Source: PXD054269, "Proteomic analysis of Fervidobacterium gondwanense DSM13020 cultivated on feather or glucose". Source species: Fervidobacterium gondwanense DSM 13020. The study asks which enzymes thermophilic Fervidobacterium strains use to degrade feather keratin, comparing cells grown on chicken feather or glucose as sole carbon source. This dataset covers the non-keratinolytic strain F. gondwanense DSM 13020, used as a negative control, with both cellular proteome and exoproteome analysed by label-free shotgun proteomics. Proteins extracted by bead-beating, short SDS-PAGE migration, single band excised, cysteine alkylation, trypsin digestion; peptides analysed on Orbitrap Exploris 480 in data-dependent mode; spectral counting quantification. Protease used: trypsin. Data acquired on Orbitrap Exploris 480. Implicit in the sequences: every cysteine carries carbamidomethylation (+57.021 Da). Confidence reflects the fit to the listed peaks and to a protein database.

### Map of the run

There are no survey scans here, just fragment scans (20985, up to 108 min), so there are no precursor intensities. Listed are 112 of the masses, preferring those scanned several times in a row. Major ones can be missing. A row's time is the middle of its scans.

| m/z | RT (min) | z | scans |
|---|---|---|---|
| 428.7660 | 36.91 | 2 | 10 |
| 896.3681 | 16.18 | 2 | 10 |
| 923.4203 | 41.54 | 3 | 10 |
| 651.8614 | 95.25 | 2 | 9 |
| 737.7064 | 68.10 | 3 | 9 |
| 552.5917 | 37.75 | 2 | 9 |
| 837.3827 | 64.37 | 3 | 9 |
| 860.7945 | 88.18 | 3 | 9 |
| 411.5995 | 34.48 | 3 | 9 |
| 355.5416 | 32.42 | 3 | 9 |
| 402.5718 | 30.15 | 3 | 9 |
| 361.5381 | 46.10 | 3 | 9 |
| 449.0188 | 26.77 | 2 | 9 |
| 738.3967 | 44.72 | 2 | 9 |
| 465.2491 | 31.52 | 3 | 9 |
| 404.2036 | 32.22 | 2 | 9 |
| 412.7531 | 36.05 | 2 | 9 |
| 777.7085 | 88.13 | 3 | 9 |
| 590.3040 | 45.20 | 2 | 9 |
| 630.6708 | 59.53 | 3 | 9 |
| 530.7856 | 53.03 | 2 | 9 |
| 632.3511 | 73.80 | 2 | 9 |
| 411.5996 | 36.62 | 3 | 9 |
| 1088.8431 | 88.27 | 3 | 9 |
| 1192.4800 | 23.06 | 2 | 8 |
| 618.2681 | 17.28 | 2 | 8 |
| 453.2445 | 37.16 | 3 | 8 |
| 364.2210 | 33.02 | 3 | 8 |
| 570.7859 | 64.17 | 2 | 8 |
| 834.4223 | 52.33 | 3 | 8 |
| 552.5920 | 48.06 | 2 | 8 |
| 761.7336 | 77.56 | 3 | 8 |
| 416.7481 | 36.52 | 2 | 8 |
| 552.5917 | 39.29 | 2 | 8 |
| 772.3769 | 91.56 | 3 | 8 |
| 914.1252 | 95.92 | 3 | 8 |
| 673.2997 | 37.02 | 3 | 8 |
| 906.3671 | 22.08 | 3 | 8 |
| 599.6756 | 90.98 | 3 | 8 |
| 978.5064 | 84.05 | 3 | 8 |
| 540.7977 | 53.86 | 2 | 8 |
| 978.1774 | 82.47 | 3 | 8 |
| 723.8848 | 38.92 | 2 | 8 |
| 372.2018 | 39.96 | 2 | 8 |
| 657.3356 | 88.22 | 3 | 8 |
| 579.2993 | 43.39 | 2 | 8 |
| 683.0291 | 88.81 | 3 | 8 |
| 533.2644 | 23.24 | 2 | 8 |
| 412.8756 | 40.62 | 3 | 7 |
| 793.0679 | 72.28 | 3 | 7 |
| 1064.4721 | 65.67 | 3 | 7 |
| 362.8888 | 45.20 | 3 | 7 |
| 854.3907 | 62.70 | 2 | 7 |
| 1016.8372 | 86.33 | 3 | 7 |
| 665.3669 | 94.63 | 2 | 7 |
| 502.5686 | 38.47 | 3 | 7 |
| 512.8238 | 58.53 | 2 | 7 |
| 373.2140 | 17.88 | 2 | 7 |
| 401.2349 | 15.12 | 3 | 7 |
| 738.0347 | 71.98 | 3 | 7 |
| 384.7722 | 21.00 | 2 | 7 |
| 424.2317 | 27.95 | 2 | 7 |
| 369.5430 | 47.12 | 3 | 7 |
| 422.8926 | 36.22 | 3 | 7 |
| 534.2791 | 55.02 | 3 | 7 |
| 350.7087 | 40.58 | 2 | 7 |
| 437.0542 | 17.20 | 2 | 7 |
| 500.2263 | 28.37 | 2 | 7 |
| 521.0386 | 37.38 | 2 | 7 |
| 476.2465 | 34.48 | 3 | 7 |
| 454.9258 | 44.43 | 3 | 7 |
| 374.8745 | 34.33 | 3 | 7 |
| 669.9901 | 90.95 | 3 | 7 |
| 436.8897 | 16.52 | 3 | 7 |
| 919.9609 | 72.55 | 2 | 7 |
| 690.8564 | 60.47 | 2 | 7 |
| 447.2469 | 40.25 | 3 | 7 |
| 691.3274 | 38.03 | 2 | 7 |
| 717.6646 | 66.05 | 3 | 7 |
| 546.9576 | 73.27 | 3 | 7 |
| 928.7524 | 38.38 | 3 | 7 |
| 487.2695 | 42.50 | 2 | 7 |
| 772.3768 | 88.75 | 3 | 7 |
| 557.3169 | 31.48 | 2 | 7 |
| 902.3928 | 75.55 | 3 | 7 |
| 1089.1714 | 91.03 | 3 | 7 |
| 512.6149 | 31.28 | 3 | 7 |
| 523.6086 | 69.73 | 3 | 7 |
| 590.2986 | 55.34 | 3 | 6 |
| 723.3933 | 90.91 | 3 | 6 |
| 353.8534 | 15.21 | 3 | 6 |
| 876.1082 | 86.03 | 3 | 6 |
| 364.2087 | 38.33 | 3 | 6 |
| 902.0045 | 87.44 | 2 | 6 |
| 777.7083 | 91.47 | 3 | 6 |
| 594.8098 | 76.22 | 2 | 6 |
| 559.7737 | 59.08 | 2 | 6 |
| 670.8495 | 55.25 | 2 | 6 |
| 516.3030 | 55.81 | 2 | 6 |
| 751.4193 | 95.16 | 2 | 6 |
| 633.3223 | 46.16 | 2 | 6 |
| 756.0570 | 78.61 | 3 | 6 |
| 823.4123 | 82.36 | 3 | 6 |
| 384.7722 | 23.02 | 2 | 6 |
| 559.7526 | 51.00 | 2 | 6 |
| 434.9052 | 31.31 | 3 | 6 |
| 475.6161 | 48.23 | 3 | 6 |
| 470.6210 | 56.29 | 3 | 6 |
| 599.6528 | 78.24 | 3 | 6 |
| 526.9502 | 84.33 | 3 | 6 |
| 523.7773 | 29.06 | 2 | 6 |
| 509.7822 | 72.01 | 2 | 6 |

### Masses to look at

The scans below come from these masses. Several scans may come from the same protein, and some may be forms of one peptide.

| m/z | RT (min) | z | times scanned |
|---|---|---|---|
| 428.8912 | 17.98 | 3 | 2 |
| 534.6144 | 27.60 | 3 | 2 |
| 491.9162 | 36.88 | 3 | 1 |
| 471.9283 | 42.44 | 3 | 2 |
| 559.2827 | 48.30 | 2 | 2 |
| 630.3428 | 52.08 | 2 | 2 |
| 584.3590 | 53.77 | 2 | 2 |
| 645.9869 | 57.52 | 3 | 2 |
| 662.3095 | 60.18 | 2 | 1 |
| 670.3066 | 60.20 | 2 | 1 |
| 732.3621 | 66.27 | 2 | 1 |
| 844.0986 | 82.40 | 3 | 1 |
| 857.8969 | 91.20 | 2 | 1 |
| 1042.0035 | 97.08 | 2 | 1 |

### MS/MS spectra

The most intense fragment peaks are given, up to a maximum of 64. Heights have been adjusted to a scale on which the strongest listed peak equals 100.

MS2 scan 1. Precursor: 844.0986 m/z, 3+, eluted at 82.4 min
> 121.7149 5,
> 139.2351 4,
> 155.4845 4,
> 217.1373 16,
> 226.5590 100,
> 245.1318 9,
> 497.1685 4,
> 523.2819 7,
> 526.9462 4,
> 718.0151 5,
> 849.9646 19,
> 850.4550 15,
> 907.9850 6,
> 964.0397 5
Interpretation: MLMNNLDPEVARDPANLIVYGGK
Confidence: low, 60%
Other possibilities: none close
Marked peaks:
> 121.7149 5 <unknown>,
> 139.2351 4 <unknown>,
> 155.4845 4 <unknown>,
> 217.1373 16 <a2>,
> 226.5590 100 <unknown>,
> 245.1318 9 <b2>,
> 497.1685 4 <unknown>,
> 523.2819 7 <y5>,
> 526.9462 4 <unknown>,
> 718.0151 5 <unknown>,
> 849.9646 19 <y16 2+>,
> 850.4550 15 <unknown>,
> 907.9850 6 <unknown>,
> 964.0397 5 <unknown>

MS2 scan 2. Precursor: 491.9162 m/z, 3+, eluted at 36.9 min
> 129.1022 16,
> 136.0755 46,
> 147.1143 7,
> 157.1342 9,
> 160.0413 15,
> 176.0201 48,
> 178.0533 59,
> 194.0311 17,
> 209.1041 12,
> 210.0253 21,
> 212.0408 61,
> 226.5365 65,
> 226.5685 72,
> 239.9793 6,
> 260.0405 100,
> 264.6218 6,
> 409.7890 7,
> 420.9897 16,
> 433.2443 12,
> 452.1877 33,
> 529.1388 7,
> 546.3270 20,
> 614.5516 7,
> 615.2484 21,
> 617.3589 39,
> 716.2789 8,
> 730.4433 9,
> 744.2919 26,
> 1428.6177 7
Interpretation: HADAGYEIAINTAK
Confidence: very high, 99%
Other possibilities: none close
Marked peaks:
> 129.1022 16 <y1-H2O>,
> 136.0755 46 <imm Y>,
> 147.1143 7 <y1>,
> 157.1342 9 <unknown>,
> 160.0413 15 <unknown>,
> 176.0201 48 <unknown>,
> 178.0533 59 <unknown>,
> 194.0311 17 <unknown>,
> 209.1041 12 <b2>,
> 210.0253 21 <unknown>,
> 212.0408 61 <unknown>,
> 226.5365 65 <unknown>,
> 226.5685 72 <unknown>,
> 239.9793 6 <unknown>,
> 260.0405 100 <unknown>,
> 264.6218 6 <unknown>,
> 409.7890 7 <unknown>,
> 420.9897 16 <unknown>,
> 433.2443 12 <y4>,
> 452.1877 33 <b5>,
> 529.1388 7 <unknown>,
> 546.3270 20 <y5>,
> 614.5516 7 <unknown>,
> 615.2484 21 <b6>,
> 617.3589 39 <y6>,
> 716.2789 8 <unknown>,
> 730.4433 9 <y7>,
> 744.2919 26 <b7>,
> 1428.6177 7 <unknown>

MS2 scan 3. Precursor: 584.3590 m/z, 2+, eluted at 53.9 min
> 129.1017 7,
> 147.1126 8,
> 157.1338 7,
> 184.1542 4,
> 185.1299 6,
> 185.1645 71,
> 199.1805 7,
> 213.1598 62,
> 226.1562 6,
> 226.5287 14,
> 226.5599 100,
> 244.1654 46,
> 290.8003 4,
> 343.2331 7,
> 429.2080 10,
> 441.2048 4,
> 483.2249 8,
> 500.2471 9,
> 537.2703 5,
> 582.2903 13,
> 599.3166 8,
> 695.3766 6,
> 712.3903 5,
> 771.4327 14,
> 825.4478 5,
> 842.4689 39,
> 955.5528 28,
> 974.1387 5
Interpretation: VLIANSNLVPK
Confidence: very high, 99%
Other possibilities: none close
Marked peaks:
> 129.1017 7 <y1-H2O>,
> 147.1126 8 <y1>,
> 157.1338 7 <internal IA-CO>,
> 184.1542 4 <unknown>,
> 185.1299 6 <internal IA>,
> 185.1645 71 <a2>,
> 199.1805 7 <unknown>,
> 213.1598 62 <b2>,
> 226.1562 6 <y2-H2O>,
> 226.5287 14 <unknown>,
> 226.5599 100 <unknown>,
> 244.1654 46 <y2>,
> 290.8003 4 <unknown>,
> 343.2331 7 <y3>,
> 429.2080 10 <internal NSNL>,
> 441.2048 4 <unknown>,
> 483.2249 8 <unknown>,
> 500.2471 9 <unknown>,
> 537.2703 5 <unknown>,
> 582.2903 13 <unknown>,
> 599.3166 8 <unknown>,
> 695.3766 6 <b7-NH3>,
> 712.3903 5 <b7>,
> 771.4327 14 <y7>,
> 825.4478 5 <y8-NH3>,
> 842.4689 39 <y8>,
> 955.5528 28 <y9>,
> 974.1387 5 <unknown>

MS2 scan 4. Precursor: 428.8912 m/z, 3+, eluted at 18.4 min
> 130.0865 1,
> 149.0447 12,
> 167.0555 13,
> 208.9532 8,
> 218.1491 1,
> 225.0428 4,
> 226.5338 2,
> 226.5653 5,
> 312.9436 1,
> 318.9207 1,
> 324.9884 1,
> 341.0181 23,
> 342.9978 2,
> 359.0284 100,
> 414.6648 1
Interpretation: unidentified

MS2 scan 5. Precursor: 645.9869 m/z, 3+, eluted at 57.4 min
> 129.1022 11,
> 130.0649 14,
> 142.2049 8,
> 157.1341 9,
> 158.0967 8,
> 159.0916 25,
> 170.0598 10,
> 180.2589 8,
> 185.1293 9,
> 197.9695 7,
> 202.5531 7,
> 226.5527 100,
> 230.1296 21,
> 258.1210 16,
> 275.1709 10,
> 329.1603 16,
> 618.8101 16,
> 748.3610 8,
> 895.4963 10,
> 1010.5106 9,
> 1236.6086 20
Interpretation: WAALSGNPEDIYKTDQK
Confidence: high, 90%
Other possibilities: none close
Marked peaks:
> 129.1022 11 <y1-H2O>,
> 130.0649 14 <unknown>,
> 142.2049 8 <unknown>,
> 157.1341 9 <internal AL-CO>,
> 158.0967 8 <unknown>,
> 159.0916 25 <imm W>,
> 170.0598 10 <unknown>,
> 180.2589 8 <unknown>,
> 185.1293 9 <internal AL>,
> 197.9695 7 <unknown>,
> 202.5531 7 <unknown>,
> 226.5527 100 <unknown>,
> 230.1296 21 <a2>,
> 258.1210 16 <b2>,
> 275.1709 10 <y2>,
> 329.1603 16 <b3>,
> 618.8101 16 <y10 2+>,
> 748.3610 8 <unknown>,
> 895.4963 10 <y7>,
> 1010.5106 9 <y8>,
> 1236.6086 20 <y10>

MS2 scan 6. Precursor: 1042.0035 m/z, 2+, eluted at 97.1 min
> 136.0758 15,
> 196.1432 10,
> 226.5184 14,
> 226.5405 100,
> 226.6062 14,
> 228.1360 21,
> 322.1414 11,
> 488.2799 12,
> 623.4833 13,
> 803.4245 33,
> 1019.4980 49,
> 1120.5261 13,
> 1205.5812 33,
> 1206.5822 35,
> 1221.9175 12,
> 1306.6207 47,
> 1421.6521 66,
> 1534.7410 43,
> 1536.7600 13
Interpretation: LNTGYLDTWTDSLDEAIR
Confidence: high, 90%
Other possibilities: none close
Marked peaks:
> 136.0758 15 <imm Y>,
> 196.1432 10 <unknown>,
> 226.5184 14 <unknown>,
> 226.5405 100 <unknown>,
> 226.6062 14 <unknown>,
> 228.1360 21 <b2>,
> 322.1414 11 <internal TGY>,
> 488.2799 12 <y4>,
> 623.4833 13 <unknown>,
> 803.4245 33 <y7>,
> 1019.4980 49 <y9>,
> 1120.5261 13 <unknown>,
> 1205.5812 33 <y10>,
> 1206.5822 35 <y10 isotope>,
> 1221.9175 12 <unknown>,
> 1306.6207 47 <y11>,
> 1421.6521 66 <y12>,
> 1534.7410 43 <y13>,
> 1536.7600 13 <unknown>

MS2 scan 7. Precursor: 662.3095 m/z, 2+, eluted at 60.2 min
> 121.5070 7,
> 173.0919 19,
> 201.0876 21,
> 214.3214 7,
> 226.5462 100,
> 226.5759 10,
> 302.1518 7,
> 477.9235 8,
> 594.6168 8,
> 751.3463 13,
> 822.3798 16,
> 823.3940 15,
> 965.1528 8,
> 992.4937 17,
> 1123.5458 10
Interpretation: AEMGLAMNEMVK
Confidence: high, 90%
Other possibilities: none close
Marked peaks:
> 121.5070 7 <unknown>,
> 173.0919 19 <a2>,
> 201.0876 21 <b2>,
> 214.3214 7 <unknown>,
> 226.5462 100 <unknown>,
> 226.5759 10 <unknown>,
> 302.1518 7 <internal MGL>,
> 477.9235 8 <unknown>,
> 594.6168 8 <unknown>,
> 751.3463 13 <y6>,
> 822.3798 16 <y7>,
> 823.3940 15 <unknown>,
> 965.1528 8 <unknown>,
> 992.4937 17 <y9>,
> 1123.5458 10 <y10>

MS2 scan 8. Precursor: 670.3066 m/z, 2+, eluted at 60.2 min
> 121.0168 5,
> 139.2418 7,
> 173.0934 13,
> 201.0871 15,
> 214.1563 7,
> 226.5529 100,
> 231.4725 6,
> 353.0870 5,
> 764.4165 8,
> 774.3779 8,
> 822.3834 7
Interpretation: AEM[Oxidation]GLAMNEMVK
Confidence: low, 50%
Other possibilities: AEMGLAMNEM[Oxidation]VK (very low, 5%)
Localization is not certain.
Marked peaks (top candidate):
> 121.0168 5 <unknown>,
> 139.2418 7 <unknown>,
> 173.0934 13 <a2>,
> 201.0871 15 <b2>,
> 214.1563 7 <unknown>,
> 226.5529 100 <unknown>,
> 231.4725 6 <unknown>,
> 353.0870 5 <unknown>,
> 764.4165 8 <unknown>,
> 774.3779 8 <unknown>,
> 822.3834 7 <y7>

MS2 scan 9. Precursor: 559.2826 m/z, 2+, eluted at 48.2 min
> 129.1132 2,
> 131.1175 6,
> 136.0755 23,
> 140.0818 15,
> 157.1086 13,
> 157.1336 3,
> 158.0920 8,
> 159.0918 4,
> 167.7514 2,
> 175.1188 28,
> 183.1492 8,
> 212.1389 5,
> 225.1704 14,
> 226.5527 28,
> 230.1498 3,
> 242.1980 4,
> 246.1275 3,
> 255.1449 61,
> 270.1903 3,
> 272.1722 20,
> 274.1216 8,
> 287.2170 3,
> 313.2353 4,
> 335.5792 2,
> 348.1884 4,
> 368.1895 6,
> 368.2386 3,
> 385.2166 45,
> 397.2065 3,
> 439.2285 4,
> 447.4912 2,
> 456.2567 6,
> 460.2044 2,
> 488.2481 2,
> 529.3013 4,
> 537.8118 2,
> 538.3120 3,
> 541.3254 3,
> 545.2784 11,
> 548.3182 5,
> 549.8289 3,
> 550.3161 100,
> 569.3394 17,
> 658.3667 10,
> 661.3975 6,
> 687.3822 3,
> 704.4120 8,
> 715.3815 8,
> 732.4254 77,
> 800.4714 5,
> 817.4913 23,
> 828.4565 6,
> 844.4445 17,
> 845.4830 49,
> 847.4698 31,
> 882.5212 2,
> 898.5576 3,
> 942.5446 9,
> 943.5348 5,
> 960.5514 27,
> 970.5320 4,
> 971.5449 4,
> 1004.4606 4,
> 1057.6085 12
Interpretation: ICWLGQGQR
Confidence: high, 90%
Other possibilities: none close
Marked peaks:
> 129.1132 2 <imm R>,
> 131.1175 6 <unknown>,
> 136.0755 23 <unknown>,
> 140.0818 15 <unknown>,
> 157.1086 13 <y1-H2O>,
> 157.1336 3 <unknown>,
> 158.0920 8 <y1-NH3>,
> 159.0918 4 <imm W>,
> 167.7514 2 <unknown>,
> 175.1188 28 <y1>,
> 183.1492 8 <unknown>,
> 212.1389 5 <unknown>,
> 225.1704 14 <unknown>,
> 226.5527 28 <unknown>,
> 230.1498 3 <unknown>,
> 242.1980 4 <unknown>,
> 246.1275 3 <a2>,
> 255.1449 61 <unknown>,
> 270.1903 3 <unknown>,
> 272.1722 20 <unknown>,
> 274.1216 8 <b2>,
> 287.2170 3 <unknown>,
> 313.2353 4 <unknown>,
> 335.5792 2 <unknown>,
> 348.1884 4 <unknown>,
> 368.1895 6 <unknown>,
> 368.2386 3 <unknown>,
> 385.2166 45 <unknown>,
> 397.2065 3 <unknown>,
> 439.2285 4 <unknown>,
> 447.4912 2 <unknown>,
> 456.2567 6 <unknown>,
> 460.2044 2 <b3>,
> 488.2481 2 <y4>,
> 529.3013 4 <unknown>,
> 537.8118 2 <unknown>,
> 538.3120 3 <unknown>,
> 541.3254 3 <unknown>,
> 545.2784 11 <y5>,
> 548.3182 5 <unknown>,
> 549.8289 3 <unknown>,
> 550.3161 100 <unknown>,
> 569.3394 17 <unknown>,
> 658.3667 10 <y6>,
> 661.3975 6 <unknown>,
> 687.3822 3 <unknown>,
> 704.4120 8 <unknown>,
> 715.3815 8 <unknown>,
> 732.4254 77 <unknown>,
> 800.4714 5 <unknown>,
> 817.4913 23 <unknown>,
> 828.4565 6 <unknown>,
> 844.4445 17 <y7>,
> 845.4830 49 <unknown>,
> 847.4698 31 <unknown>,
> 882.5212 2 <unknown>,
> 898.5576 3 <unknown>,
> 942.5446 9 <unknown>,
> 943.5348 5 <unknown>,
> 960.5514 27 <unknown>,
> 970.5320 4 <unknown>,
> 971.5449 4 <unknown>,
> 1004.4606 4 <y8>,
> 1057.6085 12 <unknown>

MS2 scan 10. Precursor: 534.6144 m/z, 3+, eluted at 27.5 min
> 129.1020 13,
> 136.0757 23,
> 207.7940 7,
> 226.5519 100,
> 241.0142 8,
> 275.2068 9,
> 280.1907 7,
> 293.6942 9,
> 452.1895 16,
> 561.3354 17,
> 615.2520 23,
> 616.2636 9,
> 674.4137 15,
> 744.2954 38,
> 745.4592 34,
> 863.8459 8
Against scan 2, the neutral mass is about 128.09 Da heavier. The peaks in common include that scan's b5, b6 and b7. Moved by the same mass: that scan's y1 to 275.2068 (y2 here), y4 to 561.3354 (y5 here), y5 to 674.4137 (y6 here), y6 to 745.4592 (y7 here).
Interpretation: HADAGYEIAINTAKK
Confidence: very high, 99%
Other possibilities: none close
Marked peaks:
> 129.1020 13 <y1-H2O>,
> 136.0757 23 <imm Y>,
> 207.7940 7 <unknown>,
> 226.5519 100 <unknown>,
> 241.0142 8 <unknown>,
> 275.2068 9 <y2>,
> 280.1907 7 <unknown>,
> 293.6942 9 <unknown>,
> 452.1895 16 <b5>,
> 561.3354 17 <y5>,
> 615.2520 23 <b6>,
> 616.2636 9 <unknown>,
> 674.4137 15 <y6>,
> 744.2954 38 <b7>,
> 745.4592 34 <y7>,
> 863.8459 8 <unknown>

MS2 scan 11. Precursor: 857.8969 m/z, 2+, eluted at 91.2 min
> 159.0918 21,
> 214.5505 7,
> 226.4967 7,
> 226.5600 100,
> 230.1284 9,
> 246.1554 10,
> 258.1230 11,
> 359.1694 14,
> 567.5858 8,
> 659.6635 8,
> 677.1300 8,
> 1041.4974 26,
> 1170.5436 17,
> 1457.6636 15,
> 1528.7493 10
Interpretation: WATWEYFNELEAR
Confidence: high, 90%
Other possibilities: none close
Marked peaks:
> 159.0918 21 <imm W>,
> 214.5505 7 <unknown>,
> 226.4967 7 <unknown>,
> 226.5600 100 <unknown>,
> 230.1284 9 <a2>,
> 246.1554 10 <y2>,
> 258.1230 11 <b2>,
> 359.1694 14 <b3>,
> 567.5858 8 <unknown>,
> 659.6635 8 <unknown>,
> 677.1300 8 <unknown>,
> 1041.4974 26 <y8>,
> 1170.5436 17 <y9>,
> 1457.6636 15 <y11>,
> 1528.7493 10 <unknown>

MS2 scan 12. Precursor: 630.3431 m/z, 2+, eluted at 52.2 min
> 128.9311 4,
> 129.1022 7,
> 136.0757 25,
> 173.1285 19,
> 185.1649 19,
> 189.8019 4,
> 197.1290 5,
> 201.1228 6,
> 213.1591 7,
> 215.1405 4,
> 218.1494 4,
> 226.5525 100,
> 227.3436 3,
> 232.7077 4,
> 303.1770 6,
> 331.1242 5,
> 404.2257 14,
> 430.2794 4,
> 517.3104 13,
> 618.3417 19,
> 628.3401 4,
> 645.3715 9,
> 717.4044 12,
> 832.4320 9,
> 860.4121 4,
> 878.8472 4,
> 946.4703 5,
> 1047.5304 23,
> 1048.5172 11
Interpretation: VLTNDVGMGVVR
Confidence: very high, 99%
Other possibilities: none close
Marked peaks:
> 128.9311 4 <unknown>,
> 129.1022 7 <unknown>,
> 136.0757 25 <unknown>,
> 173.1285 19 <unknown>,
> 185.1649 19 <a2>,
> 189.8019 4 <unknown>,
> 197.1290 5 <unknown>,
> 201.1228 6 <unknown>,
> 213.1591 7 <b2>,
> 215.1405 4 <unknown>,
> 218.1494 4 <unknown>,
> 226.5525 100 <unknown>,
> 227.3436 3 <unknown>,
> 232.7077 4 <unknown>,
> 303.1770 6 <unknown>,
> 331.1242 5 <internal TND>,
> 404.2257 14 <unknown>,
> 430.2794 4 <y4>,
> 517.3104 13 <unknown>,
> 618.3417 19 <y6>,
> 628.3401 4 <unknown>,
> 645.3715 9 <unknown>,
> 717.4044 12 <y7>,
> 832.4320 9 <y8>,
> 860.4121 4 <unknown>,
> 878.8472 4 <unknown>,
> 946.4703 5 <y9>,
> 1047.5304 23 <y10>,
> 1048.5172 11 <unknown>

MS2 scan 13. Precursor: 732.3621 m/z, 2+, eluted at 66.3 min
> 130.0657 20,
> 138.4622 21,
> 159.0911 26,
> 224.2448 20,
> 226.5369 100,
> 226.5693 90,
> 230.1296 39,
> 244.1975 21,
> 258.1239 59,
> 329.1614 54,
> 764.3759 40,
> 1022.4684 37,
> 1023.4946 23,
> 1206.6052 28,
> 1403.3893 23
Relative to scan 5, the neutral mass is about 472.23 Da lighter. Recurring here: scan 5's b2 and b3. Moved by the same mass: that scan's y10 to 764.3759 (y6 here).
Interpretation: WAALSGNPEDIYK
Confidence: high, 90%
Other possibilities: none close
Marked peaks:
> 130.0657 20 <unknown>,
> 138.4622 21 <unknown>,
> 159.0911 26 <imm W>,
> 224.2448 20 <unknown>,
> 226.5369 100 <unknown>,
> 226.5693 90 <unknown>,
> 230.1296 39 <a2>,
> 244.1975 21 <unknown>,
> 258.1239 59 <b2>,
> 329.1614 54 <b3>,
> 764.3759 40 <y6>,
> 1022.4684 37 <y9>,
> 1023.4946 23 <unknown>,
> 1206.6052 28 <y11>,
> 1403.3893 23 <unknown>

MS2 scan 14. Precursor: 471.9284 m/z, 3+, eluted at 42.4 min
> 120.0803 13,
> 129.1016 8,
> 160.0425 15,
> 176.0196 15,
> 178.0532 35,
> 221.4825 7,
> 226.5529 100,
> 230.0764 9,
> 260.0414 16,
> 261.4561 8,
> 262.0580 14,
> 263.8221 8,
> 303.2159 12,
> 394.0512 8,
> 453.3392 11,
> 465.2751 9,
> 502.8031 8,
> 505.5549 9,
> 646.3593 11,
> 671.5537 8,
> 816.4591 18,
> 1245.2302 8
Interpretation: NDGVVIAVEVDKR
Confidence: high, 90%
Other possibilities: none close
Marked peaks:
> 120.0803 13 <unknown>,
> 129.1016 8 <unknown>,
> 160.0425 15 <unknown>,
> 176.0196 15 <unknown>,
> 178.0532 35 <unknown>,
> 221.4825 7 <unknown>,
> 226.5529 100 <unknown>,
> 230.0764 9 <b2>,
> 260.0414 16 <unknown>,
> 261.4561 8 <unknown>,
> 262.0580 14 <unknown>,
> 263.8221 8 <unknown>,
> 303.2159 12 <y2>,
> 394.0512 8 <unknown>,
> 453.3392 11 <unknown>,
> 465.2751 9 <y8 2+>,
> 502.8031 8 <unknown>,
> 505.5549 9 <unknown>,
> 646.3593 11 <y5>,
> 671.5537 8 <unknown>,
> 816.4591 18 <y7>,
> 1245.2302 8 <unknown>

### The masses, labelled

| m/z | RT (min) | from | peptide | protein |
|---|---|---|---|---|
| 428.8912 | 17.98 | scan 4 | unlabelled | - |
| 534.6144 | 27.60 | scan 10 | HADAGYEIAINTAKK | hutU |
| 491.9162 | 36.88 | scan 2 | HADAGYEIAINTAK | hutU |
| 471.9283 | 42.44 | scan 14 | NDGVVIAVEVDKR | hutU |
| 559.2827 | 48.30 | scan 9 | ICWLGQGQR | hutU |
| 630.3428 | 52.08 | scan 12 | VLTNDVGMGVVR | hutU |
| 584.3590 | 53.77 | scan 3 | VLIANSNLVPK | hutU |
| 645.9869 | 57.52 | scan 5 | WAALSGNPEDIYKTDQK | hutU |
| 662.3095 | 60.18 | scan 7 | AEMGLAMNEMVK | hutU |
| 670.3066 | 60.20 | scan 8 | AEM[Oxidation]GLAMNEMVK (only a guess) | hutU, if the peptide is right |
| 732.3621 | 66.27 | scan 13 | WAALSGNPEDIYK | hutU |
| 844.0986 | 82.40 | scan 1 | MLMNNLDPEVARDPANLIVYGGK (uncertain) | hutU, if the peptide is right |
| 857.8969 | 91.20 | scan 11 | WATWEYFNELEAR | hutU |
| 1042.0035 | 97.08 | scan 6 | LNTGYLDTWTDSLDEAIR | hutU |

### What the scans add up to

- Scans 2, 3, 5, 6, 7, 9, 10, 11, 12, 13 and 14: 11 peptides of Urocanate hydratase (hutU, A0A1M7T6I4). These scans cover residues 94-117, 182-194, 200-217, 356-372, 403-423 and 514-540 of its 550 residues. Scans 1 and 8 may belong here too.